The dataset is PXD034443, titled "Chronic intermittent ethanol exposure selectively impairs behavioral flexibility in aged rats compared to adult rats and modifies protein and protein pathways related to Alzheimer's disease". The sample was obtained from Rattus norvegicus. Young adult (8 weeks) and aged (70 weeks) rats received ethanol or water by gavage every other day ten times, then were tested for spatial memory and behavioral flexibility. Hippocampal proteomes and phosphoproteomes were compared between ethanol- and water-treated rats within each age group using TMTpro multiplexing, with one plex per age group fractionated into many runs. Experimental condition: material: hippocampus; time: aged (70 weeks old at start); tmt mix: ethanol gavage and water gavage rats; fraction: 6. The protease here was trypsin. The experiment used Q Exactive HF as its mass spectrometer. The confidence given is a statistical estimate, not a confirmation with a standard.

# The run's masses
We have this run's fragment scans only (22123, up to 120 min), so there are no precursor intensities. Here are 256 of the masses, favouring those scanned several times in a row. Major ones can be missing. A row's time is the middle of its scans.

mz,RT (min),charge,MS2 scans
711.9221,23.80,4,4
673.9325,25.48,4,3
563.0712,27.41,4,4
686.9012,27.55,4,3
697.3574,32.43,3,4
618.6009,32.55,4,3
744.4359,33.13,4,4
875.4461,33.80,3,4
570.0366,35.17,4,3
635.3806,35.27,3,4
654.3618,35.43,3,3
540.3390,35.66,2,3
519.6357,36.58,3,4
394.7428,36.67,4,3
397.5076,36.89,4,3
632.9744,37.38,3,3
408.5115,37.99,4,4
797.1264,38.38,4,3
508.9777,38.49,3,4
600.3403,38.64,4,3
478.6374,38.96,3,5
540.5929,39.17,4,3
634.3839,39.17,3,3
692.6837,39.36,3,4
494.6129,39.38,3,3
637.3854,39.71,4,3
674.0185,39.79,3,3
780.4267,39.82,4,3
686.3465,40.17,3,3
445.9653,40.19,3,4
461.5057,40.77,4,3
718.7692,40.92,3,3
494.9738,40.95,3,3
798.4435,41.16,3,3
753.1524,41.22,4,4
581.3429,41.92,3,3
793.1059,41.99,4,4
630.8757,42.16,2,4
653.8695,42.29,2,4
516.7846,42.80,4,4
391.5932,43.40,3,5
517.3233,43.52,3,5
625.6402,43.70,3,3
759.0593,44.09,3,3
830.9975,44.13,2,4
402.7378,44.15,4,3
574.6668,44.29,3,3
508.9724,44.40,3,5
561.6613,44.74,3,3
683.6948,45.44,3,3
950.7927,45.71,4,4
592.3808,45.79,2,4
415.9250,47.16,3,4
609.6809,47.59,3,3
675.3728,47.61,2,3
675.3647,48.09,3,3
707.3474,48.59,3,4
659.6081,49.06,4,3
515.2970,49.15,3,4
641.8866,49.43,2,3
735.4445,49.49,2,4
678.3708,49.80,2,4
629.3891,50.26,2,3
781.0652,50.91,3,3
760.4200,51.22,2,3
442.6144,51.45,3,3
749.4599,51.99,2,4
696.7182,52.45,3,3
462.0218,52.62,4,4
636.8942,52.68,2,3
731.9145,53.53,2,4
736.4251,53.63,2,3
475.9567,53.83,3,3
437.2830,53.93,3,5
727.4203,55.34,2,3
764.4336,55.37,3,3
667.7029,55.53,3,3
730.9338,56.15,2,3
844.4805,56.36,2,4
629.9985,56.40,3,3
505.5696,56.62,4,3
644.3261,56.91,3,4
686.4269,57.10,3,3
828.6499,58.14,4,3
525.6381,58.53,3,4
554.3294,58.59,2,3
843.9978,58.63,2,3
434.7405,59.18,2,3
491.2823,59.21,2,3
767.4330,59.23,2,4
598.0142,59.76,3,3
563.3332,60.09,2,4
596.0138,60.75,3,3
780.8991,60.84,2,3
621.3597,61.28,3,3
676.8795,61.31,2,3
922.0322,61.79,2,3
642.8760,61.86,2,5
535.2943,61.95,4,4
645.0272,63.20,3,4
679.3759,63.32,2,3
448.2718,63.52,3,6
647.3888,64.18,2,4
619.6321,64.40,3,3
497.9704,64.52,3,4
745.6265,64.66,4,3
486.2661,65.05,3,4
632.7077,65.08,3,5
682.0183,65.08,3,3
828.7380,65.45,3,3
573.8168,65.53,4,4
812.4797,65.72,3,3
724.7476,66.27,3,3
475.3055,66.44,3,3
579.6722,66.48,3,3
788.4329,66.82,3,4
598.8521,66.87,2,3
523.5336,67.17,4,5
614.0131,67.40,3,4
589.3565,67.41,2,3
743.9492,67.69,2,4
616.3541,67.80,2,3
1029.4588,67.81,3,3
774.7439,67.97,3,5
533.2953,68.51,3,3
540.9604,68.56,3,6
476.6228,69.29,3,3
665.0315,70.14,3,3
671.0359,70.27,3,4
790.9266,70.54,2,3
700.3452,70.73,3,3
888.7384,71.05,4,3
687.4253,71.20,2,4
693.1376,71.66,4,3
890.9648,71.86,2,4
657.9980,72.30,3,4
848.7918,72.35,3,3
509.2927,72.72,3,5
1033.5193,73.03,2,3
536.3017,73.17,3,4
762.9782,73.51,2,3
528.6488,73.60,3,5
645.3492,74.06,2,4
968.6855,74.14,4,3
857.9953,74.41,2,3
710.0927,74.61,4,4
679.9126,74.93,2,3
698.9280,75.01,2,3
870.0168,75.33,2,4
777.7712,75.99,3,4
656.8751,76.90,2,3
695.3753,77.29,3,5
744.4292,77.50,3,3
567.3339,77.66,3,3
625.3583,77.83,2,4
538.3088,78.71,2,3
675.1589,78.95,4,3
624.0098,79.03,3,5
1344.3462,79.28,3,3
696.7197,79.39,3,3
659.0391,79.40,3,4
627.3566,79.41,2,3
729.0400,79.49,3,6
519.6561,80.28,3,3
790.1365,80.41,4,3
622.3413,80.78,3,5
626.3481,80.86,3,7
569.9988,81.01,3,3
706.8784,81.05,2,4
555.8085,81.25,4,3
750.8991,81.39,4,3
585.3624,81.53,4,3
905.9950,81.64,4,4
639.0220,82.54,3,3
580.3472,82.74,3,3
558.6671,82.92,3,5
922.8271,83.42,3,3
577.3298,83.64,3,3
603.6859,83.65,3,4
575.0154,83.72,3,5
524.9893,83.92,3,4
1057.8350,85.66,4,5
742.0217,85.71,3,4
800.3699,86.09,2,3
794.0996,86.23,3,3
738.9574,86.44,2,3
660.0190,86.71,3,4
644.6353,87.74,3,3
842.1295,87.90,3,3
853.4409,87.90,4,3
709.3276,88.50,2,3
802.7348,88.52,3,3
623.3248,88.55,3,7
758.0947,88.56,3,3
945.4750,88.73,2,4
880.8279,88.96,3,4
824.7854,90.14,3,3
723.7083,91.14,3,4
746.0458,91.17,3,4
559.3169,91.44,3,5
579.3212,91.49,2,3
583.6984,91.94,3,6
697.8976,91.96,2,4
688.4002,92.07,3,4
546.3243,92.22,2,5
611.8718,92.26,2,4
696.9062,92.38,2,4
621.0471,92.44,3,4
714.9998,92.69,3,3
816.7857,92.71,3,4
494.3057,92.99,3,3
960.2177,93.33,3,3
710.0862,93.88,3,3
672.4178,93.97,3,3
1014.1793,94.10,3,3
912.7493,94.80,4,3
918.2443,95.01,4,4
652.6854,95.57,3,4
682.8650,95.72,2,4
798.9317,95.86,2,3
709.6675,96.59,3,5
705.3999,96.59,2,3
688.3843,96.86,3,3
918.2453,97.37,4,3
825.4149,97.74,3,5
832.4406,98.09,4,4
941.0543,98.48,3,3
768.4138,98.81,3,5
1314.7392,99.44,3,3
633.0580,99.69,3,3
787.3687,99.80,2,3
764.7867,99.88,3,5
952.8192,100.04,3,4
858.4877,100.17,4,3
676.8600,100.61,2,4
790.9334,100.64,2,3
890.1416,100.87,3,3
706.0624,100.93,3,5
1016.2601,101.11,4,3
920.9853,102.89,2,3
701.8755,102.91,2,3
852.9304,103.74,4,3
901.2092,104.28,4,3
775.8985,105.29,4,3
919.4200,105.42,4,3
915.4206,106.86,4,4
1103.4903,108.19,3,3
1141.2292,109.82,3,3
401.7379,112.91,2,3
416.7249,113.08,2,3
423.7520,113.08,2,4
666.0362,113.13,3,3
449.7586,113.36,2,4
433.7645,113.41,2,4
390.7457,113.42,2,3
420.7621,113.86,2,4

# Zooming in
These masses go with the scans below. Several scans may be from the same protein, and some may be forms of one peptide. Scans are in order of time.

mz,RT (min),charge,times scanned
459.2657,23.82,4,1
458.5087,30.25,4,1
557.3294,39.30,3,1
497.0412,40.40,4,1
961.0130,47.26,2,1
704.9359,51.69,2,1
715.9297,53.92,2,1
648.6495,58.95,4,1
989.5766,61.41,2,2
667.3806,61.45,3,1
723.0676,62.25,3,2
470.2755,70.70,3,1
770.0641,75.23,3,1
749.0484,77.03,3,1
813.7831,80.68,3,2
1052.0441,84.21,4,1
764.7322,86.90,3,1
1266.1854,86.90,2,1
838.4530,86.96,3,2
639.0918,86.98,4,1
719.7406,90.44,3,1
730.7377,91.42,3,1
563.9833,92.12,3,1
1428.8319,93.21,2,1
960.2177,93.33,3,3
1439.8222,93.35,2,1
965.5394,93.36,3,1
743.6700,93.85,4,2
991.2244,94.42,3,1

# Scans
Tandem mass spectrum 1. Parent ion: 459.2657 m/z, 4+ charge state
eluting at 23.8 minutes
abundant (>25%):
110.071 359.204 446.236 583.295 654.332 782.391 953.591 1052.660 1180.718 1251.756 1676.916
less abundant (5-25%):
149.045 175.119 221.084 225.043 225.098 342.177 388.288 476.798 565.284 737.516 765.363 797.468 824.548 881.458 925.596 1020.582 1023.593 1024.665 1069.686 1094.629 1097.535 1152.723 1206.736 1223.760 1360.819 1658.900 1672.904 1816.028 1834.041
Assigned peaks: 175.119 -> y1 +R | 359.204 -> y3 +PS | 446.236 -> y4 +S | 583.295 -> y5 +H | 654.332 -> y6 +A | 782.391 -> y7 +Q | 881.458 -> y8 +V | 1097.535 -> y10 +SE | 737.516 -> b1 +[TMTpro]-K[TMTpro] | 824.548 -> b2 +S | 953.591 -> b3 +E | 1052.660 -> b4 +V | 1180.718 -> b5 +Q | 1251.756 -> b6 +A | 342.177 -> y3-NH3 | 565.284 -> y5-H2O | 765.363 -> y7-NH3 | 925.596 -> a3 | 1024.665 -> a4 | 1152.723 -> a5 | 1223.760 -> a6 | 1834.041 -> parent | 225.098 -> internal HS | 110.071 -> imm(H)
Likeliest peptide: [TMTpro]-K[TMTpro]SEVQAHSPSR [very high]
Protein: a variant or close relative of Microtubule-associated protein 2 (Map2, P15146)

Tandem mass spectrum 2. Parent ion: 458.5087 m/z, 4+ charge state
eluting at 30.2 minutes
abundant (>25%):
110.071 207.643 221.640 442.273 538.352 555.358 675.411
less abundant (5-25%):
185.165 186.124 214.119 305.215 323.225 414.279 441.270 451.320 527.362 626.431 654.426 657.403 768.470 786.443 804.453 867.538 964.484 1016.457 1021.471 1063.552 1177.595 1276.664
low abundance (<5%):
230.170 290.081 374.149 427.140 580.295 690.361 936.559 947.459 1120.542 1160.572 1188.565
Assigned peaks: 451.320 -> y1 +K[TMTpro] | 538.352 -> y2 +S | 675.411 -> y3 +H | 804.453 -> y4 +E | 964.484 -> y5 +C[Carbamidomethyl] | 1063.552 -> y6 +V | 1177.595 -> y7 +N | 1276.664 -> y8 +V | 442.273 -> b1 +[TMTpro]-H | 221.640 -> b1^2 | 555.358 -> b2 +L | 654.426 -> b3 +V | 768.470 -> b4 +N | 867.538 -> b5 +V | 657.403 -> y3-H2O | 786.443 -> y4-H2O | 947.459 -> y5-NH3 | 1160.572 -> y7-NH3 | 580.295 -> y7-H2O^2 | 414.279 -> a1 | 527.362 -> a2 | 626.431 -> a3 | 186.124 -> internal VN-CO | 214.119 -> internal VN | 290.081 -> internal C[Carbamidomethyl]E | 374.149 -> internal NVC[Carbamidomethyl] | 427.140 -> internal C[Carbamidomethyl]EH | 110.071 -> imm(H) | 305.215 -> whole tag
Likeliest peptide: [TMTpro]-HLVNVC[Carbamidomethyl]EHSK[TMTpro] [very high]
Protein: Oligophrenin-1 (Ophn1, P0CAX5)

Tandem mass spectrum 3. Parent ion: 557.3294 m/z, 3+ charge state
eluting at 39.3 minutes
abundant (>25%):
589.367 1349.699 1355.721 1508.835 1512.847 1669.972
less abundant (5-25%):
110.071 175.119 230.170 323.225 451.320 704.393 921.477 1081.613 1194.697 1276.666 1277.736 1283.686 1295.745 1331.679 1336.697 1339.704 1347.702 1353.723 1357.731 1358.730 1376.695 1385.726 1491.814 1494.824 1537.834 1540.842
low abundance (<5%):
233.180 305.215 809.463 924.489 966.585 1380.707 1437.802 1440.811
Assigned peaks: 175.119 -> y1 +R | 589.367 -> y5 | 704.393 -> y6 +D | 966.585 -> b3 +[TMTpro]-NK[TMTpro]D | 1081.613 -> b4 +D | 1194.697 -> b5 +L | 1295.745 -> b6 +T | 1277.736 -> b6-H2O | 1669.972 -> parent | 305.215 -> whole tag
Likeliest peptide: [TMTpro]-NK[TMTpro]DDLTLSR [very high]
Protein: Microtubule-associated protein 2 (Map2, P15146)

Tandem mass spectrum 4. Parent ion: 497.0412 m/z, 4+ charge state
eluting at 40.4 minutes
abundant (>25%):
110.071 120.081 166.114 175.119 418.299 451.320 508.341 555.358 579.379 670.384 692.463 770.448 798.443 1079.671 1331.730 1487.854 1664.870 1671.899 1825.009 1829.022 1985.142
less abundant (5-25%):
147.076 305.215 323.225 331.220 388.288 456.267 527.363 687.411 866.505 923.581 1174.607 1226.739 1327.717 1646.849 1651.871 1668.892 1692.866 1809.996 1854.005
Assigned peaks: 175.119 -> y1 +R | 331.220 -> y2 +R | 166.114 -> y2^2 | 923.581 -> b3 +[TMTpro]-K[TMTpro]GE | 1079.671 -> b5 +VG | 1226.739 -> b6 +F | 770.448 -> b9^2 +LAE | 1985.142 -> parent | 120.081 -> imm(F) | 305.215 -> whole tag
Likeliest peptide: [TMTpro]-K[TMTpro]GEVGFLAEDRR [very high]
Protein: DNA-binding protein SMUBP-2 (Ighmbp2, Q9EQN5)

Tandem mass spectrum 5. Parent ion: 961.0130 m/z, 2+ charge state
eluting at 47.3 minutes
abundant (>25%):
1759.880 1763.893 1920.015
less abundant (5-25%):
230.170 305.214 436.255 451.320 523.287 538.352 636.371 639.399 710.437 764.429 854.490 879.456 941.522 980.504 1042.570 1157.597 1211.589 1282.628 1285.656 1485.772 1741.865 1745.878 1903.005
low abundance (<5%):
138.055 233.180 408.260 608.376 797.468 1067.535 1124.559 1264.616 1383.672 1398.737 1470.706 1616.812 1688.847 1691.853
Assigned peaks: 451.320 -> y1 +K[TMTpro] | 538.352 -> y2 +S | 639.399 -> y3 +T | 710.437 -> y4 +A | 797.468 -> y5 +S | 854.490 -> y6 +G | 941.522 -> y7 +S | 1042.570 -> y8 +T | 1157.597 -> y9 +D | 1285.656 -> y10 +Q | 1398.737 -> y11 +L | 1485.772 -> y12 +S | 436.255 -> b1 +[TMTpro]-M | 523.287 -> b2 +S | 636.371 -> b3 +L | 764.429 -> b4 +Q | 879.456 -> b5 +D | 980.504 -> b6 +T | 1067.535 -> b7 +S | 1124.559 -> b8 +G | 1211.589 -> b9 +S | 1282.628 -> b10 +A | 1383.672 -> b11 +T | 1470.706 -> b12 +S | 1264.616 -> b10-H2O | 408.260 -> a1 | 608.376 -> a3 | 305.214 -> whole tag
Likeliest peptide: [TMTpro]-MSLQDTSGSATSK[TMTpro] [very high]
Protein: Microtubule-associated protein 2 (Map2, P15146)

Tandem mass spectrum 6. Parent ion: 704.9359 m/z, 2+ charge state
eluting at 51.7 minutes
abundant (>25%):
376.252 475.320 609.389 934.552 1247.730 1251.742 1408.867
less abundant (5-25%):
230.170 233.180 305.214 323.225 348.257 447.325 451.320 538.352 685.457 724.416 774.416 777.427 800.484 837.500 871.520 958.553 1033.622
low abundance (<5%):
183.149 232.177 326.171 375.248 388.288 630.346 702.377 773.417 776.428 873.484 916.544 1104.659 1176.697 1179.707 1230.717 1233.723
Assigned peaks: 451.320 -> y1 +K[TMTpro] | 538.352 -> y2 +S | 609.389 -> y3 +A | 724.416 -> y4 +N[Deamidated] | 837.500 -> y5 +L | 934.552 -> y6 +P | 1033.622 -> y7 +V | 376.252 -> b1 +[TMTpro]-A | 475.320 -> b2 +V | 685.457 -> b4 +PL | 800.484 -> b5 +N[Deamidated] | 871.520 -> b6 +A | 958.553 -> b7 +S | 916.544 -> y6-H2O | 348.257 -> a1 | 447.325 -> a2 | 1408.867 -> parent | 326.171 -> internal PLN[Deamidated] | 305.214 -> whole tag
Likeliest peptide: [TMTpro]-AVPLN[Deamidated]ASK[TMTpro] [very high]
Protein: Vesicle-associated membrane protein-associated protein A (Vapa, Q9Z270)

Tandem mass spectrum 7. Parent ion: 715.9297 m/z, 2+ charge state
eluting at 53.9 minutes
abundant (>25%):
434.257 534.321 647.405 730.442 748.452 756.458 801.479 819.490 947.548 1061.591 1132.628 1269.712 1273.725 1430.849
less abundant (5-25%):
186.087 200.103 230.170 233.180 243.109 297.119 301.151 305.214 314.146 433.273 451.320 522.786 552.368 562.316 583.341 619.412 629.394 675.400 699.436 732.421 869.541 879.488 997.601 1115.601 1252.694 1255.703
Assigned peaks: 451.320 -> y1 +K[TMTpro] | 552.368 -> y2 +T | 699.436 -> y3 +F | 756.458 -> y4 +G | 869.541 -> y5 +I | 997.601 -> y6 +Q | 434.257 -> b1 +[TMTpro]-E | 562.316 -> b2 +Q | 675.400 -> b3 +I | 732.421 -> b4 +G | 879.488 -> b5 +F | 534.321 -> a2 | 647.405 -> a3 | 1430.849 -> parent | 305.214 -> whole tag
Likeliest peptide: [TMTpro]-EQIGFTK[TMTpro] [very high]
Protein: Oligophrenin-1 (Ophn1, P0CAX5)

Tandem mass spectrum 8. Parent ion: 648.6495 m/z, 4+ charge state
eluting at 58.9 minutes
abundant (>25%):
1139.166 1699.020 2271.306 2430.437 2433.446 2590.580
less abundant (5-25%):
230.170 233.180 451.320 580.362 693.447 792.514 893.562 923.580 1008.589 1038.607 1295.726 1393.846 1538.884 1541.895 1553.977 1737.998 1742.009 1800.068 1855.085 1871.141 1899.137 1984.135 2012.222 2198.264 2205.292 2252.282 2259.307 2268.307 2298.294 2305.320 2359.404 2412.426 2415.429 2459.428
Assigned peaks: 451.320 -> y1 +K[TMTpro] | 580.362 -> y2 +E | 693.447 -> y3 +L | 792.514 -> y4 +V | 893.562 -> y5 +T | 1008.589 -> y6 +D | 1553.977 -> y8 +K[TMTpro]L | 923.580 -> b3 +[TMTpro]-K[TMTpro]AN[Deamidated] | 1038.607 -> b4 +D | 1699.020 -> b7 +K[TMTpro]LD | 1800.068 -> b8 +T | 1899.137 -> b9 +V | 2012.222 -> b10 +L | 1871.141 -> a9
Likeliest peptide: [TMTpro]-K[TMTpro]AN[Deamidated]DK[TMTpro]LDTVLEK[TMTpro] [very high]
Protein: Microtubule-associated protein 2 (Map2, P15146)

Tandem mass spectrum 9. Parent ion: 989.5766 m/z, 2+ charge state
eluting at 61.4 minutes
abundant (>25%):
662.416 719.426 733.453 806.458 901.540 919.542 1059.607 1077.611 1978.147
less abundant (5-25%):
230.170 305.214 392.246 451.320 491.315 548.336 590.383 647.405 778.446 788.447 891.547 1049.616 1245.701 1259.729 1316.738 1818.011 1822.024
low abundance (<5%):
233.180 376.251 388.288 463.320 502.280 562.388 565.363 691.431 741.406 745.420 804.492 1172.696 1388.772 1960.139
Assigned peaks: 451.320 -> y1 +K[TMTpro] | 565.363 -> y2 +N | 662.416 -> y3 +P | 733.453 -> y4 +A | 804.492 -> y5 +A | 901.540 -> y6 +P | 1059.607 -> y8 +AS | 1172.696 -> y9 +I | 1259.729 -> y10 +S | 1388.772 -> y11 +E | 392.246 -> b1 +[TMTpro]-S | 491.315 -> b2 +V | 590.383 -> b3 +V | 719.426 -> b4 +E | 806.458 -> b5 +S | 919.542 -> b6 +I | 1077.611 -> b8 +AS | 1245.701 -> b10 +PA | 1316.738 -> b11 +A | 548.336 -> y2-NH3 | 788.447 -> b5-H2O | 463.320 -> a2 | 562.388 -> a3 | 691.431 -> a4 | 891.547 -> a6 | 1049.616 -> a8 | 1978.147 -> parent | 305.214 -> whole tag
Likeliest peptide: [TMTpro]-SVVESIASPAAPNK[TMTpro] [very high]
Protein: Serine/threonine-protein kinase PAK 3 (Pak3, Q62829)

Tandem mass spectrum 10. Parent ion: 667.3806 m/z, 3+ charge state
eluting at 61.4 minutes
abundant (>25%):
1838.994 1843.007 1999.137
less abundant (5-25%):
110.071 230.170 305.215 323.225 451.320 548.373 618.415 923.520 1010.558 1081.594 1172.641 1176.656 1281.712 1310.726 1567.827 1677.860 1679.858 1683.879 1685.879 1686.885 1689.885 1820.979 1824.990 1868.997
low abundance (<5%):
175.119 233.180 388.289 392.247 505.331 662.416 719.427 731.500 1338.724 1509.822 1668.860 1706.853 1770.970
Assigned peaks: none
Likeliest peptide: none found

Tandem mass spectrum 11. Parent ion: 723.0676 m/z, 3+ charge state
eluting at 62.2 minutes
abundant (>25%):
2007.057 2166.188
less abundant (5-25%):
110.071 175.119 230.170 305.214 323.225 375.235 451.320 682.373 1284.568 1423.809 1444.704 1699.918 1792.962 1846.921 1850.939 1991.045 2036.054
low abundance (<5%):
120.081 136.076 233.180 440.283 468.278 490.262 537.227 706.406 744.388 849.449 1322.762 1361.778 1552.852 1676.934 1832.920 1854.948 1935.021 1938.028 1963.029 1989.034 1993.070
Assigned peaks: 175.119 -> y1 +R | 375.235 -> y3 +VT | 490.262 -> y4 +D | 1322.762 -> y9 | 1423.809 -> y10 +T | 1552.852 -> y11 +E | 1699.918 -> y12 +F | 468.278 -> b1 +[TMTpro]-Y | 744.388 -> b3 +FE | 1792.962 -> b10 | 1993.070 -> b12 +VT | 440.283 -> a1 | 120.081 -> imm(F) | 136.076 -> imm(Y) | 305.214 -> whole tag
Likeliest peptide: [TMTpro]-YFETSALK[TMTpro]EDVTR [very high]
Protein: Microtubule-associated protein 2 (Map2, P15146)

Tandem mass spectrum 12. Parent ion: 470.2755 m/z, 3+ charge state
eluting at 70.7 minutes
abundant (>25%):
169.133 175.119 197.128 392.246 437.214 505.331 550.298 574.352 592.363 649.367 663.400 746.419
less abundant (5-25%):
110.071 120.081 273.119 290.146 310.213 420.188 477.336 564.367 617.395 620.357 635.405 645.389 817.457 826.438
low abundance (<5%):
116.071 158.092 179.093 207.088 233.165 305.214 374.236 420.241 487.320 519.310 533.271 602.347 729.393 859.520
Assigned peaks: 175.119 -> y1 +R | 290.146 -> y2 +D | 437.214 -> y3 +F | 550.298 -> y4 +I | 649.367 -> y5 +V | 746.419 -> y6 +P | 817.457 -> y7 +A | 392.246 -> b1 +[TMTpro]-S | 505.331 -> b2 +I | 592.363 -> b3 +S | 663.400 -> b4 +A | 859.520 -> b6 +PV | 158.092 -> y1-NH3 | 273.119 -> y2-NH3 | 420.188 -> y3-NH3 | 533.271 -> y4-NH3 | 729.393 -> y6-NH3 | 487.320 -> b2-H2O | 574.352 -> b3-H2O | 645.389 -> b4-H2O | 477.336 -> a2 | 564.367 -> a3 | 635.405 -> a4 | 169.133 -> internal PV-CO | 197.128 -> internal PV | 310.213 -> internal PVI | 120.081 -> imm(F) | 305.214 -> whole tag
Likeliest peptide: [TMTpro]-SISAPVIFDR [very high]
Protein: Sorting nexin-2 (Snx2, F7ENB2)

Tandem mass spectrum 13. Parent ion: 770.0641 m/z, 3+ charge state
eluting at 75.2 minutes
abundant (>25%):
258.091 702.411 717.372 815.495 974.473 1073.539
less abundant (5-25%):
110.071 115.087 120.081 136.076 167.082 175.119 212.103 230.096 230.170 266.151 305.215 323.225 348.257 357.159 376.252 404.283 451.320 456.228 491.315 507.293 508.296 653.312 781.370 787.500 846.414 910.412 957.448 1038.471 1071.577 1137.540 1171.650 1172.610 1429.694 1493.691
Assigned peaks: 175.119 -> y1 +R | 212.103 -> y3^2 +M[Oxidation]T | 653.312 -> y5 +MV | 781.370 -> y7 +GA | 910.412 -> y8 +E | 1038.471 -> y9 +Q | 1137.540 -> y10 +V | 1493.691 -> y13 +PC[Carbamidomethyl]V | 404.283 -> b1 +[TMTpro]-V | 491.315 -> b2 +S | 702.411 -> b4 +PN | 815.495 -> b5 +L | 1171.650 -> b8 +PC[Carbamidomethyl]V | 717.372 -> y7-CH4SO | 846.414 -> y8-CH4SO | 974.473 -> y9-CH4SO | 1073.539 -> y10-CH4SO | 1172.610 -> y11-CH4SO | 1429.694 -> y13-CH4SO | 787.500 -> a5 | 230.096 -> internal PC[Carbamidomethyl]-CO | 258.091 -> internal PC[Carbamidomethyl] | 357.159 -> internal PC[Carbamidomethyl]V | 456.228 -> internal PC[Carbamidomethyl]VV | 305.215 -> whole tag
Likeliest peptide: [TMTpro]-VSPNLPC[Carbamidomethyl]VVQEGAMVM[Oxidation]TR [moderate]; [TMTpro]-VSPNLPC[Carbamidomethyl]VVQEGAM[Oxidation]VMTR [very low]
Protein: Pyrroline-5-carboxylate reductase 3 (Pycr3, A0A8I5Y6S6)

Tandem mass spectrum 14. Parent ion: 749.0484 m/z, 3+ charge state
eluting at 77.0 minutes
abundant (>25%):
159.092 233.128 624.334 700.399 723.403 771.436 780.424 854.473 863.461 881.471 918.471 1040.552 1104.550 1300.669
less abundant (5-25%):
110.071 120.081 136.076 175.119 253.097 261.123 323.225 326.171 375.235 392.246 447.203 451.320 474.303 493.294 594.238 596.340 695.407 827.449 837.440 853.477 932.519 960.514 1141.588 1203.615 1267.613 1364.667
Assigned peaks: 175.119 -> y1 +R | 375.235 -> y3 +VT | 474.303 -> y4 +V | 700.399 -> y6 +PE | 771.436 -> y7 +A | 918.471 -> y8 +M[Oxidation] | 1104.550 -> y9 +W | 1267.613 -> y10 +Y | 1364.667 -> y11 +P | 392.246 -> b1 +[TMTpro]-S | 493.294 -> b2 +T | 624.334 -> b3 +M | 723.403 -> b4 +V | 780.424 -> b5 +G | 881.471 -> b6 +T | 1141.588 -> b8 +PY | 854.473 -> y8-CH4SO | 1040.552 -> y9-CH4SO | 1203.615 -> y10-CH4SO | 1300.669 -> y11-CH4SO | 863.461 -> b6-H2O | 960.514 -> b7-H2O | 596.340 -> a3 | 695.407 -> a4 | 853.477 -> a6 | 233.128 -> internal PY-CO | 261.123 -> internal PY | 326.171 -> internal PEV | 447.203 -> internal PYW | 594.238 -> internal PYWM[Oxidation] | 136.076 -> imm(Y) | 159.092 -> imm(W)
Likeliest peptide: [TMTpro]-STMVGTPYWM[Oxidation]APEVVTR [very high]
Protein: Serine/threonine-protein kinase PAK 3 (Pak3, Q62829) (or a close relative)

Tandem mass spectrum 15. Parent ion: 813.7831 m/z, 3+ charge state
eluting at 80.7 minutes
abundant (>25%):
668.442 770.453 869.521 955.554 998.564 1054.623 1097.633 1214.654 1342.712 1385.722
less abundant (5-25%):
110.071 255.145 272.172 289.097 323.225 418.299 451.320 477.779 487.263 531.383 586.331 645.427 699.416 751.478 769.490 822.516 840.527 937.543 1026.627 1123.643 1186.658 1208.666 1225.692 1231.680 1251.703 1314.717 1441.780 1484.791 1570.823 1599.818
Assigned peaks: 272.172 -> y2 +PR | 487.263 -> y5 +GAS | 586.331 -> y6 +V | 699.416 -> y7 +L | 770.453 -> y8 +A | 869.521 -> y9 +V | 998.564 -> y10 +E | 1097.633 -> y11 +V | 1225.692 -> y12 +Q | 1385.722 -> y13 +C[Carbamidomethyl] | 1484.791 -> y14 +V | 1599.818 -> y15 +D | 418.299 -> b1 +[TMTpro]-L | 531.383 -> b2 +L | 668.442 -> b3 +H | 769.490 -> b4 +T | 840.527 -> b5 +A | 955.554 -> b6 +D | 1054.623 -> b7 +V | 1214.654 -> b8 +C[Carbamidomethyl] | 1342.712 -> b9 +Q | 1441.780 -> b10 +V | 1570.823 -> b11 +E | 255.145 -> y2-NH3 | 1208.666 -> y12-NH3 | 751.478 -> b4-H2O | 822.516 -> b5-H2O | 937.543 -> b6-H2O | 1026.627 -> a7 | 1186.658 -> a8 | 1314.717 -> a9 | 289.097 -> internal C[Carbamidomethyl]Q | 110.071 -> imm(H)
Likeliest peptide: [TMTpro]-LLHTADVC[Carbamidomethyl]QVEVALVGASPR [very high]
Protein: Glycosylated lysosomal membrane protein (Glmp, Q68FV6)

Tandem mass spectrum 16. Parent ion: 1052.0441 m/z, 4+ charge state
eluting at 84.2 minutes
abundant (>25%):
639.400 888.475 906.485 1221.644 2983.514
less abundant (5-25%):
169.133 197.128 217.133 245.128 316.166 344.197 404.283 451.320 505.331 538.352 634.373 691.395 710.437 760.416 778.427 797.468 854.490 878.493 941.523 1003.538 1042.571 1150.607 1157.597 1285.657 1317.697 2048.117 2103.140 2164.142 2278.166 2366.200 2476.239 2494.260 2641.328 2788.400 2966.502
Relative to scan 5, the neutral mass is about 2284.14 Da heavier. Recurring here: scan 5's y3, y4, y5, y6, y7, y8, y9 and y10.
Assigned peaks: 451.320 -> y1 +K[TMTpro] | 538.352 -> y2 +S | 639.400 -> y3 +T | 710.437 -> y4 +A | 797.468 -> y5 +S | 854.490 -> y6 +G | 941.523 -> y7 +S | 1042.571 -> y8 +T | 1157.597 -> y9 +D | 1285.657 -> y10 +Q | 2164.142 -> y15 | 2366.200 -> y17 +SD | 2494.260 -> y18 +Q | 2641.328 -> y19 +F | 2788.400 -> y20 +F | 404.283 -> b1 +[TMTpro]-V | 505.331 -> b2 +T | 634.373 -> b3 +E | 691.395 -> b4 +G | 778.427 -> b5 +S | 906.485 -> b6 +Q | 1003.538 -> b7 +P | 1150.607 -> b8 +F | 1221.644 -> b9 +A | 2476.239 -> y18-H2O | 2966.502 -> y22-H2O | 760.416 -> b5-H2O | 888.475 -> b6-H2O | 878.493 -> a6 | 169.133 -> internal PV-CO | 197.128 -> internal PV | 217.133 -> internal PF-CO | 245.128 -> internal PF | 316.166 -> internal PFA | 344.197 -> internal PVF
Likeliest peptide: [TMTpro]-VTEGSQPFAPVFFQSDDK[TMTpro]MSLQDTSGSATSK[TMTpro] [very high]
Protein: Microtubule-associated protein 2 (Map2, P15146)

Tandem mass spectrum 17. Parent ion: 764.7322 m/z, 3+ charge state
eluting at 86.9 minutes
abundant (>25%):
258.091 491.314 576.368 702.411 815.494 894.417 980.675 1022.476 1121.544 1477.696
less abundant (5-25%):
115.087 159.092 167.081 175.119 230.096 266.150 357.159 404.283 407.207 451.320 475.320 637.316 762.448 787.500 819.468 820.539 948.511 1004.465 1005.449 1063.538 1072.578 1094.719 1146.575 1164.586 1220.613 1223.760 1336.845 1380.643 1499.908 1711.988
Assigned peaks: 175.119 -> y1 +R | 407.207 -> y3 +MT | 637.316 -> y5 +MV | 894.417 -> y8 +EGA | 1022.476 -> y9 +Q | 1121.544 -> y10 +V | 1220.613 -> y11 +V | 1380.643 -> y12 +C[Carbamidomethyl] | 1477.696 -> y13 +P | 404.283 -> b1 +[TMTpro]-V | 491.314 -> b2 +S | 702.411 -> b4 +PN | 815.494 -> b5 +L | 1072.578 -> b7 +PC[Carbamidomethyl] | 1004.465 -> y9-H2O | 1005.449 -> y9-NH3 | 787.500 -> a5 | 230.096 -> internal PC[Carbamidomethyl]-CO | 258.091 -> internal PC[Carbamidomethyl] | 357.159 -> internal PC[Carbamidomethyl]V
Likeliest peptide: [TMTpro]-VSPNLPC[Carbamidomethyl]VVQEGAMVMTR [very high]
Protein: Pyrroline-5-carboxylate reductase 3 (Pycr3, A0A8I5Y6S6)

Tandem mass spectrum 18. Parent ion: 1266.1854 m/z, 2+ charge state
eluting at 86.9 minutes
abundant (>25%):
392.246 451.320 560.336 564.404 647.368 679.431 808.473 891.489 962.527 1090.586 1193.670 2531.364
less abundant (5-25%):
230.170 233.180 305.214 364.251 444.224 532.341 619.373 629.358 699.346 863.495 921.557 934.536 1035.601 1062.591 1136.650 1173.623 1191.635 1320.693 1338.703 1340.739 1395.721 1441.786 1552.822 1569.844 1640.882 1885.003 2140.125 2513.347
Assigned peaks: 451.320 -> y1 +K[TMTpro] | 564.404 -> y2 +I | 679.431 -> y3 +D | 808.473 -> y4 +E | 921.557 -> y5 +L | 1035.601 -> y6 +N | 1136.650 -> y7 +T | 1193.670 -> y8 +G | 1340.739 -> y9 +F | 1441.786 -> y10 +T | 1569.844 -> y11 +Q | 1640.882 -> y12 +A | 1885.003 -> y14 +PF | 2140.125 -> y17 +PAS | 392.246 -> b1 +[TMTpro]-S | 560.336 -> b3 +PA | 647.368 -> b4 +S | 891.489 -> b6 +PF | 962.527 -> b7 +A | 1090.586 -> b8 +Q | 1191.635 -> b9 +T | 1338.703 -> b10 +F | 1395.721 -> b11 +G | 1552.822 -> y11-NH3 | 629.358 -> b4-H2O | 1173.623 -> b9-H2O | 1320.693 -> b10-H2O | 364.251 -> a1 | 532.341 -> a3 | 619.373 -> a4 | 863.495 -> a6 | 934.536 -> a7 | 1062.591 -> a8 | 2531.364 -> parent | 444.224 -> internal PFAQ | 305.214 -> whole tag
Likeliest peptide: [TMTpro]-SPASPFAQTFGTNLEDIK[TMTpro] [very high]
Protein: Microtubule-associated protein 2 (Map2, P15146)

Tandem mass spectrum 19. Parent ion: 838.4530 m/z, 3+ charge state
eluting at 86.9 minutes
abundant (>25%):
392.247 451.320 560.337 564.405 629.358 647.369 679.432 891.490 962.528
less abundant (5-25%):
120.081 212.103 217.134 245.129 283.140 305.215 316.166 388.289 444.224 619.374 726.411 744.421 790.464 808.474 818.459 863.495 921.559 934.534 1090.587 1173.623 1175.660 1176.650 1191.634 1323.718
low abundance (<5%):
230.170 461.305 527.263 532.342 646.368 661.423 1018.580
Relative to scan 18, the neutral mass is about 18.02 Da lighter. Shared peaks include scan 18's b7, b8, b9, y1, y2, y3, y4 and y5. Shifted by that mass: that scan's y8 to 1175.660.
Assigned peaks: 451.320 -> y1 +K[TMTpro] | 564.405 -> y2 +I | 679.432 -> y3 +D | 808.474 -> y4 +E | 921.559 -> y5 +L | 1175.660 -> y8 +GT[Dehydrated]N | 392.247 -> b1 +[TMTpro]-S | 560.337 -> b3 +PA | 647.369 -> b4 +S | 744.421 -> b5 +P | 891.490 -> b6 +F | 962.528 -> b7 +A | 1090.587 -> b8 +Q | 1191.634 -> b9 +T | 661.423 -> y3-H2O | 790.464 -> y4-H2O | 1018.580 -> y6-NH3 | 629.358 -> b4-H2O | 726.411 -> b5-H2O | 1173.623 -> b9-H2O | 461.305 -> a2 | 532.342 -> a3 | 619.374 -> a4 | 863.495 -> a6 | 934.534 -> a7 | 217.134 -> internal PF-CO | 245.129 -> internal PF | 316.166 -> internal PFA | 444.224 -> internal PFAQ | 120.081 -> imm(F) | 305.215 -> whole tag
Likeliest peptide: [TMTpro]-SPASPFAQTFGT[Dehydrated]NLEDIK[TMTpro] [high]
Protein: Microtubule-associated protein 2 (Map2, P15146)

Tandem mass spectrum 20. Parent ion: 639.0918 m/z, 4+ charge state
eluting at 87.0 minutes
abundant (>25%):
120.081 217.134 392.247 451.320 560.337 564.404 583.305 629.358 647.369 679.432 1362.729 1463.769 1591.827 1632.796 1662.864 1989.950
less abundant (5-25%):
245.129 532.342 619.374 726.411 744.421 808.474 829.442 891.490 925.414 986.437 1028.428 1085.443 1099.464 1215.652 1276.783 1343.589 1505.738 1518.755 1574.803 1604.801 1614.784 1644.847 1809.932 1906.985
Assigned peaks: none
Likeliest peptide: no peptide assigned

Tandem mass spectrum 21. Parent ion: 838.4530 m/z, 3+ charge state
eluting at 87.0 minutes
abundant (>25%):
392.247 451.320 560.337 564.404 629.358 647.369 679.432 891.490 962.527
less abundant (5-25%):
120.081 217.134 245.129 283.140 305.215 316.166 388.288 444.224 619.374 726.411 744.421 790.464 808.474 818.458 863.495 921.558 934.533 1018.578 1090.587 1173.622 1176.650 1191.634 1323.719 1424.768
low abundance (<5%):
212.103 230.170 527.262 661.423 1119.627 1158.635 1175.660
Same precursor as scan 19 and at about the same time. The peaks in common include scan 19's b8, b9, y1, y2, y3, y4, y5 and y8.
Assigned peaks: 451.320 -> y1 +K[TMTpro] | 564.404 -> y2 +I | 679.432 -> y3 +D | 808.474 -> y4 +E | 921.558 -> y5 +L | 1175.660 -> y8 +GT[Dehydrated]N | 392.247 -> b1 +[TMTpro]-S | 560.337 -> b3 +PA | 647.369 -> b4 +S | 744.421 -> b5 +P | 891.490 -> b6 +F | 962.527 -> b7 +A | 1090.587 -> b8 +Q | 1191.634 -> b9 +T | 661.423 -> y3-H2O | 790.464 -> y4-H2O | 1018.578 -> y6-NH3 | 1158.635 -> y8-NH3 | 629.358 -> b4-H2O | 726.411 -> b5-H2O | 1173.622 -> b9-H2O | 619.374 -> a4 | 863.495 -> a6 | 934.533 -> a7 | 217.134 -> internal PF-CO | 245.129 -> internal PF | 316.166 -> internal PFA | 444.224 -> internal PFAQ | 120.081 -> imm(F) | 305.215 -> whole tag
Likeliest peptide: [TMTpro]-SPASPFAQTFGT[Dehydrated]NLEDIK[TMTpro] [high]
Protein: Microtubule-associated protein 2 (Map2, P15146)

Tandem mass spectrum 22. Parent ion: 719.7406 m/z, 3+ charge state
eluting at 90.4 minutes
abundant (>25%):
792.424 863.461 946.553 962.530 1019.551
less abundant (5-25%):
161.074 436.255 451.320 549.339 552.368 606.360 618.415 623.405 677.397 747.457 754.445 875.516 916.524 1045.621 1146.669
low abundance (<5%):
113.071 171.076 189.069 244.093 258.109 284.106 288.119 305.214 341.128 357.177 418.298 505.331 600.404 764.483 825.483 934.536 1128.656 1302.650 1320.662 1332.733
Assigned peaks: 451.320 -> y1 +K[TMTpro] | 552.368 -> y2 +T | 623.405 -> y3 +A | 754.445 -> y4 +M | 825.483 -> y5 +A | 418.298 -> b1 +[TMTpro]-I | 505.331 -> b2 +S | 618.415 -> b3 +L | 747.457 -> b4 +E | 875.516 -> b5 +Q | 946.553 -> b6 +A | 1045.621 -> b7 +V | 1146.669 -> b8 +T | 1332.733 -> b10 +DA | 600.404 -> b3-H2O | 1128.656 -> b8-H2O | 258.109 -> internal DAA | 288.119 -> internal TDA | 305.214 -> whole tag
Likeliest peptide: [TMTpro]-ISLEQAVTDAAMATK[TMTpro] [very high]
Protein: Microtubule-associated protein 2 (Map2, P15146)

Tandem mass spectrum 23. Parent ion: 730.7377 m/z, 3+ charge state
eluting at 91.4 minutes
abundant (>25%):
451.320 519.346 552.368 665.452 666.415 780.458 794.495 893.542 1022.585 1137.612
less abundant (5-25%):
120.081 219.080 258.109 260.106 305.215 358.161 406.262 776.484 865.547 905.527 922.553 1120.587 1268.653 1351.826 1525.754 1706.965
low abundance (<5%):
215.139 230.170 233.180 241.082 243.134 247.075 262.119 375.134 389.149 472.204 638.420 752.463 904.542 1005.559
Assigned peaks: 451.320 -> y1 +K[TMTpro] | 552.368 -> y2 +T | 665.452 -> y3 +I | 794.495 -> y4 +E | 922.553 -> y5 +Q | 406.262 -> b1 +[TMTpro]-T | 519.346 -> b2 +L | 666.415 -> b3 +F | 780.458 -> b4 +N | 893.542 -> b5 +L | 1022.585 -> b6 +E | 1137.612 -> b7 +D | 1268.653 -> b8 +M | 1525.754 -> b10 +QE | 776.484 -> y4-H2O | 904.542 -> y5-H2O | 905.527 -> y5-NH3 | 1005.559 -> b6-NH3 | 1120.587 -> b7-NH3 | 638.420 -> a3 | 752.463 -> a4 | 865.547 -> a5 | 215.139 -> internal IT | 219.080 -> internal DM-CO | 243.134 -> internal LE | 247.075 -> internal DM | 258.109 -> internal QE | 260.106 -> internal MQ | 262.119 -> internal FN | 358.161 -> internal LED | 375.134 -> internal DMQ | 389.149 -> internal MQE | 472.204 -> internal NLED | 120.081 -> imm(F) | 305.215 -> whole tag
Likeliest peptide: [TMTpro]-TLFNLEDMQEITK[TMTpro] [very high]
Protein: Protein NDRG4 (Ndrg4, Q9Z2L9)

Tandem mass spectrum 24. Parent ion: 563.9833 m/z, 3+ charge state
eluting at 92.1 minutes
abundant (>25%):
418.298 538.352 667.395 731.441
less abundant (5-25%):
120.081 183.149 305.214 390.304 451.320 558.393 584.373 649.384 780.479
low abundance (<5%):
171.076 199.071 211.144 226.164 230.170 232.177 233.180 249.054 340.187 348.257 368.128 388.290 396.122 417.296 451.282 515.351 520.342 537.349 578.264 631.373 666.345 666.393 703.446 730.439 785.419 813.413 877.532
Assigned peaks: 451.320 -> y1 +K[TMTpro] | 226.164 -> y1^2 | 538.352 -> y2 +S | 667.395 -> y3 +E | 780.479 -> y4 +I | 877.532 -> y5 +P | 418.298 -> b1 +[TMTpro]-I | 515.351 -> b2 +P | 666.345 -> b3 +C[Trioxidation] | 813.413 -> b4 +F | 520.342 -> y2-H2O | 649.384 -> y3-H2O | 390.304 -> a1 | 785.419 -> a4 | 183.149 -> internal PI-CO | 211.144 -> internal PI | 249.054 -> internal PC[Trioxidation] | 340.187 -> internal PIE | 396.122 -> internal PC[Trioxidation]F | 120.081 -> imm(F) | 305.214 -> whole tag
Likeliest peptide: [TMTpro]-IPC[Trioxidation]FPIESK[TMTpro] [high]
Protein: Microtubule-associated protein 2 (Map2, P15146)

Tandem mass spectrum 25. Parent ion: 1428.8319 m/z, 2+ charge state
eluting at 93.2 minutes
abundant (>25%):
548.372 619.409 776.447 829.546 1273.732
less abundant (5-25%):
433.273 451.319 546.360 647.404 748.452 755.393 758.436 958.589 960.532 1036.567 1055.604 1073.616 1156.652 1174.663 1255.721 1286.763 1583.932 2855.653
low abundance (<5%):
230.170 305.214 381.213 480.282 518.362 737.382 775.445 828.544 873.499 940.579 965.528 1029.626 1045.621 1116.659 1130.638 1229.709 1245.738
Assigned peaks: 451.319 -> y1 +K[TMTpro] | 548.372 -> y2 +P | 619.409 -> y3 +A | 829.546 -> y5 +PL | 958.589 -> y6 +E | 1029.626 -> y7 +A | 1116.659 -> y8 +S | 1286.763 -> y10 +GL | 1583.932 -> y13 +PSI | 433.273 -> b1 +[TMTpro]-Q | 546.360 -> b2 +I | 647.404 -> b3 +T | 776.447 -> b4 +E | 873.499 -> b5 +P | 960.532 -> b6 +S | 1073.616 -> b7 +I | 1174.663 -> b8 +T | 1273.732 -> b9 +V | 940.579 -> y6-H2O | 758.436 -> b4-H2O | 1055.604 -> b7-H2O | 1156.652 -> b8-H2O | 1255.721 -> b9-H2O | 518.362 -> a2 | 748.452 -> a4 | 1045.621 -> a7 | 1245.738 -> a9 | 305.214 -> whole tag
Likeliest peptide: [TMTpro]-QITEPSITVPSIGLSAEPLAPK[TMTpro] [very high]
Protein: Microtubule-associated protein 2 (Map2, P15146)

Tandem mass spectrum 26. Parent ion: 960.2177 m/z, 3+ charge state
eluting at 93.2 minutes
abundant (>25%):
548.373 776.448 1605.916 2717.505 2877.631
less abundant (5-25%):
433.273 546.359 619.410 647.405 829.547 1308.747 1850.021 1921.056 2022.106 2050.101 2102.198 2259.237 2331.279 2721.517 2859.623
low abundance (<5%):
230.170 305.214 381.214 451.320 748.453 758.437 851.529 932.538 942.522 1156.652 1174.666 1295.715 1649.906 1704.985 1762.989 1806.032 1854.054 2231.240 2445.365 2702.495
Assigned peaks: none
Likeliest peptide: no peptide assigned

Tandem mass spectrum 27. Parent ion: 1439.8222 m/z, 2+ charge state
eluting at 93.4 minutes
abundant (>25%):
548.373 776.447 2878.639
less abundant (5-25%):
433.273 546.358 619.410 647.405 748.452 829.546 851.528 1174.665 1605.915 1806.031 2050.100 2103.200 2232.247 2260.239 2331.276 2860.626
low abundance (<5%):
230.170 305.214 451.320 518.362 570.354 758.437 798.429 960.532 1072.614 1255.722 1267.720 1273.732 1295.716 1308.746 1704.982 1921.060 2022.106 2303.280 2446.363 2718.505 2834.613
Compared with scan 25, the neutral mass is about 21.98 Da heavier. The peaks in common include that scan's b4, b6, b8, b9, y1, y2, y3 and y5. Shifted by that mass: that scan's y10 to 1308.746, y13 to 1605.915.
Assigned peaks: 451.320 -> y1 +K[TMTpro] | 548.373 -> y2 +P | 619.410 -> y3 +A | 829.546 -> y5 +PL | 1308.746 -> y10 | 1605.915 -> y13 +PSI | 1704.982 -> y14 +V | 1806.031 -> y15 +T | 2103.200 -> y18 +PSI | 2232.247 -> y19 +E | 2446.363 -> y21 +IT | 433.273 -> b1 +[TMTpro]-Q | 546.358 -> b2 +I | 647.405 -> b3 +T | 776.447 -> b4 +E | 960.532 -> b6 +PS | 1174.665 -> b8 +IT | 1273.732 -> b9 +V | 2050.100 -> b17 | 2260.239 -> b19 +PL | 2331.276 -> b20 +A | 758.437 -> b4-H2O | 1255.722 -> b9-H2O | 518.362 -> a2 | 748.452 -> a4 | 2022.106 -> a17 | 2303.280 -> a20 | 2878.639 -> parent | 305.214 -> whole tag
Likeliest peptide: [TMTpro]-QITEPSITVPSIGLSAEPLAPK[TMTpro] plus a sodium ion in place of a proton (+21.982 Da), site not determined [high]
Protein: Microtubule-associated protein 2 (Map2, P15146)

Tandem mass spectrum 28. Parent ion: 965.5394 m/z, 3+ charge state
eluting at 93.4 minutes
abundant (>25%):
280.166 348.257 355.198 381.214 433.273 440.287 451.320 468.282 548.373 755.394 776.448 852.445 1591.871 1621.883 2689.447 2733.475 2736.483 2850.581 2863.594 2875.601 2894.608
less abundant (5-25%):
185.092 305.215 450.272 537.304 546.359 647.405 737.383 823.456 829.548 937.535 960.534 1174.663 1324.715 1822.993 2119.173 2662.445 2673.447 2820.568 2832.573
Against scan 25, the neutral mass is about 37.95 Da heavier. Recurring here: scan 25's b2, b3, b4, b6, b8, y1, y2 and y5. Moved by the same mass: scan 25's y10 to 1324.715, y13 to 1621.883.
Assigned peaks: 451.320 -> y1 +K[TMTpro] | 548.373 -> y2 +P | 829.548 -> y5 +PLA | 1324.715 -> y10 | 1621.883 -> y13 +PSI | 2119.173 -> y18 | 433.273 -> b1 +[TMTpro]-Q | 546.359 -> b2 +I | 647.405 -> b3 +T | 776.448 -> b4 +E | 960.534 -> b6 +PS | 1174.663 -> b8 +IT | 2894.608 -> parent | 355.198 -> internal PSIG | 468.282 -> internal PSIGL | 305.215 -> whole tag
Likeliest peptide: [TMTpro]-QITEPSITVPSIGLSAEPLAPK[TMTpro] with a calcium ion in place of two protons (+37.947 Da) (unlocalised) [high]
Protein: Microtubule-associated protein 2 (Map2, P15146)

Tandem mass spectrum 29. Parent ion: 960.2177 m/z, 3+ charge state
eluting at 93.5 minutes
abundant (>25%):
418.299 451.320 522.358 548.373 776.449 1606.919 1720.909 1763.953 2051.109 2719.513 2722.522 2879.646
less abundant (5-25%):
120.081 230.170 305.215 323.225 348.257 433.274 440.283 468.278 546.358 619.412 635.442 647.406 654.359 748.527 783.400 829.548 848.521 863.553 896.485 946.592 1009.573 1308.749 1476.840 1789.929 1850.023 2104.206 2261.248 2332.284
Assigned peaks: 451.320 -> y1 +K[TMTpro] | 548.373 -> y2 +P | 619.412 -> y3 +A | 829.548 -> y5 +PL | 1308.749 -> y10 | 433.274 -> b1 +[TMTpro]-Q | 546.358 -> b2 +I | 647.406 -> b3 +T | 776.449 -> b4 +E | 305.215 -> whole tag
Likeliest peptide: [TMTpro]-QITEPSITVPSIGLSAEPLAPK[TMTpro] plus a sodium ion in place of a proton (+21.982 Da), site not determined [low]
Protein: Microtubule-associated protein 2 (Map2, P15146), if the peptide is right

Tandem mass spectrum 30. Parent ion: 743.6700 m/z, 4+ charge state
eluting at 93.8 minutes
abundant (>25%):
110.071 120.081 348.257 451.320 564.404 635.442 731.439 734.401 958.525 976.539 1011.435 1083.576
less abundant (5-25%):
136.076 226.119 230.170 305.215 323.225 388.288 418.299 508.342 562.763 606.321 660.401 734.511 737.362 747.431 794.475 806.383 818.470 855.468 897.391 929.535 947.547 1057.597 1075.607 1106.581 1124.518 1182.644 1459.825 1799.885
Assigned peaks: 451.320 -> y1 +K[TMTpro] | 564.404 -> y2 +I | 635.442 -> y3 +A | 734.511 -> y4 +V | 418.299 -> b1 +[TMTpro]-I | 660.401 -> b4 +GQG | 731.439 -> b5 +A | 818.470 -> b6 +S | 976.539 -> b8 +GT | 1075.607 -> b9 +V | 958.525 -> b8-H2O | 1057.597 -> b9-H2O | 136.076 -> imm(Y) | 305.215 -> whole tag
Likeliest peptide: [TMTpro]-IGQGASGTVYTALDIATGQEVAIK[TMTpro] [high]
Protein: Serine/threonine-protein kinase PAK 3 (Pak3, Q62829)

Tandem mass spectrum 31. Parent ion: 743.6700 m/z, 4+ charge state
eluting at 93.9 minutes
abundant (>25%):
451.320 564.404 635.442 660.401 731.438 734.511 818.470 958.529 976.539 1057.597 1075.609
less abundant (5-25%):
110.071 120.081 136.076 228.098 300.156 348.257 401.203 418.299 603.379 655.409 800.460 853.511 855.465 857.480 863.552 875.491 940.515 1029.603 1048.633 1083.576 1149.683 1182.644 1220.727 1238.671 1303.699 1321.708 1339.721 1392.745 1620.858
The same precursor as scan 30 and at about the same time. The peaks in common include scan 30's b5, b6, b8, b9, y1, y2, y3 and y4.
Assigned peaks: 451.320 -> y1 +K[TMTpro] | 564.404 -> y2 +I | 635.442 -> y3 +A | 734.511 -> y4 +V | 863.552 -> y5 +E | 1048.633 -> y7 +GQ | 1149.683 -> y8 +T | 1220.727 -> y9 +A | 418.299 -> b1 +[TMTpro]-I | 603.379 -> b3 +GQ | 660.401 -> b4 +G | 731.438 -> b5 +A | 818.470 -> b6 +S | 875.491 -> b7 +G | 976.539 -> b8 +T | 1075.609 -> b9 +V | 1238.671 -> b10 +Y | 1339.721 -> b11 +T | 940.515 -> y15-NH3^2 | 800.460 -> b6-H2O | 857.480 -> b7-H2O | 958.529 -> b8-H2O | 1057.597 -> b9-H2O | 1321.708 -> b11-H2O | 1392.745 -> b12-H2O | 1620.858 -> b14-H2O | 300.156 -> internal ALD | 401.203 -> internal TALD | 136.076 -> imm(Y)
Likeliest peptide: [TMTpro]-IGQGASGTVYTALDIATGQEVAIK[TMTpro] [very high]
Protein: Serine/threonine-protein kinase PAK 3 (Pak3, Q62829)

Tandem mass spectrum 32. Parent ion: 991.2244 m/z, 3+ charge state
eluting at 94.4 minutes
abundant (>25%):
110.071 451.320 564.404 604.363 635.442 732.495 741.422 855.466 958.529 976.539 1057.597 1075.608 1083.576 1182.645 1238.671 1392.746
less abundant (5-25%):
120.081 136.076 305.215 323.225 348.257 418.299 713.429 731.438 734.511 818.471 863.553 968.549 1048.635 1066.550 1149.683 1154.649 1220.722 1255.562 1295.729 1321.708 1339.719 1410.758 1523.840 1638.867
The same neutral mass as scan 30, at another charge. Shared peaks include scan 30's b5, b6, b8, b9, y1, y2, y3 and y4.
Assigned peaks: 451.320 -> y1 +K[TMTpro] | 564.404 -> y2 +I | 635.442 -> y3 +A | 734.511 -> y4 +V | 863.553 -> y5 +E | 1048.635 -> y7 +GQ | 1149.683 -> y8 +T | 1220.722 -> y9 +A | 418.299 -> b1 +[TMTpro]-I | 731.438 -> b5 | 818.471 -> b6 +S | 976.539 -> b8 +GT | 1075.608 -> b9 +V | 1238.671 -> b10 +Y | 1339.719 -> b11 +T | 1410.758 -> b12 +A | 1523.840 -> b13 +L | 1638.867 -> b14 +D | 713.429 -> b5-H2O | 958.529 -> b8-H2O | 1057.597 -> b9-H2O | 1321.708 -> b11-H2O | 1392.746 -> b12-H2O | 136.076 -> imm(Y) | 305.215 -> whole tag
Likeliest peptide: [TMTpro]-IGQGASGTVYTALDIATGQEVAIK[TMTpro] [very high]
Protein: Serine/threonine-protein kinase PAK 3 (Pak3, Q62829)

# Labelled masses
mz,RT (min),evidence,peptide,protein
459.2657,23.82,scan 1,[TMTpro]-K[TMTpro]SEVQAHSPSR,a variant or close relative of Map2
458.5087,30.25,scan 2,[TMTpro]-HLVNVC[Carbamidomethyl]EHSK[TMTpro],Ophn1
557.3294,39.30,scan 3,[TMTpro]-NK[TMTpro]DDLTLSR,Map2
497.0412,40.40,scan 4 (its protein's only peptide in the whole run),[TMTpro]-K[TMTpro]GEVGFLAEDRR,Ighmbp2 (rests on one peptide)
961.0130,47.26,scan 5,[TMTpro]-MSLQDTSGSATSK[TMTpro],Map2
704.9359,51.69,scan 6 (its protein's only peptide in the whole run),[TMTpro]-AVPLN[Deamidated]ASK[TMTpro],Vapa (rests on one peptide)
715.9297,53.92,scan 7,[TMTpro]-EQIGFTK[TMTpro],Ophn1
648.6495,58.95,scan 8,[TMTpro]-K[TMTpro]AN[Deamidated]DK[TMTpro]LDTVLEK[TMTpro],Map2
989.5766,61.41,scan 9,[TMTpro]-SVVESIASPAAPNK[TMTpro],Pak3
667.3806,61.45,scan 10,unlabelled,-
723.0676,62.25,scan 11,[TMTpro]-YFETSALK[TMTpro]EDVTR,Map2
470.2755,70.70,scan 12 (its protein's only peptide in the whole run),[TMTpro]-SISAPVIFDR,Snx2 (rests on one peptide)
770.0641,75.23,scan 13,[TMTpro]-VSPNLPC[Carbamidomethyl]VVQEGAMVM[Oxidation]TR (site uncertain),Pycr3
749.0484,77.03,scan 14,[TMTpro]-STMVGTPYWM[Oxidation]APEVVTR,Pak3 (or a close relative)
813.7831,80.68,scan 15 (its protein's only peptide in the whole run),[TMTpro]-LLHTADVC[Carbamidomethyl]QVEVALVGASPR,Glmp (rests on one peptide)
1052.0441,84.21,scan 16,[TMTpro]-VTEGSQPFAPVFFQSDDK[TMTpro]MSLQDTSGSATSK[TMTpro],Map2
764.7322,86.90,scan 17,[TMTpro]-VSPNLPC[Carbamidomethyl]VVQEGAMVMTR,Pycr3
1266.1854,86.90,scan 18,[TMTpro]-SPASPFAQTFGTNLEDIK[TMTpro],Map2
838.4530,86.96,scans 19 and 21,[TMTpro]-SPASPFAQTFGT[Dehydrated]NLEDIK[TMTpro],Map2
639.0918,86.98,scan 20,unlabelled,-
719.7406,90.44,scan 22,[TMTpro]-ISLEQAVTDAAMATK[TMTpro],Map2
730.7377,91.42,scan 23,[TMTpro]-TLFNLEDMQEITK[TMTpro],Ndrg4
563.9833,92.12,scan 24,[TMTpro]-IPC[Trioxidation]FPIESK[TMTpro],Map2
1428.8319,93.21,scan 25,[TMTpro]-QITEPSITVPSIGLSAEPLAPK[TMTpro],Map2
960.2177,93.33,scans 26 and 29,[TMTpro]-QITEPSITVPSIGLSAEPLAPK[TMTpro] + a sodium ion in place of a proton (+21.982 Da) (site open) (only a guess),"Map2, if the peptide is right"
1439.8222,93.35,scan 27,[TMTpro]-QITEPSITVPSIGLSAEPLAPK[TMTpro] with a sodium ion in place of a proton (+21.982 Da) (unlocalised),Map2
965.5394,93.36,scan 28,"[TMTpro]-QITEPSITVPSIGLSAEPLAPK[TMTpro], carrying a calcium ion in place of two protons (+37.947 Da) at an undetermined site",Map2
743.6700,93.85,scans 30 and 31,[TMTpro]-IGQGASGTVYTALDIATGQEVAIK[TMTpro],Pak3
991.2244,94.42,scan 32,[TMTpro]-IGQGASGTVYTALDIATGQEVAIK[TMTpro],Pak3

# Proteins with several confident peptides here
- Scans 1, 3, 5, 8, 11, 16, 18, 19, 21, 22, 24, 25, 27 and 28: 10 peptides of Microtubule-associated protein 2 (Map2, P15146) or of its close relatives. Scan 29 may belong here too.
- Scans 2 and 7: 2 peptides of Oligophrenin-1 (Ophn1, P0CAX5). These scans cover residues 122-128 and 506-515 of its 802 residues.
- Scans 9, 14, 30, 31 and 32: 3 peptides of Serine/threonine-protein kinase PAK 3 (Pak3, Q62829). These scans cover residues 205-218, 274-297 and 420-436 of its 544 residues. 1 of the peptides could also come from a close relative.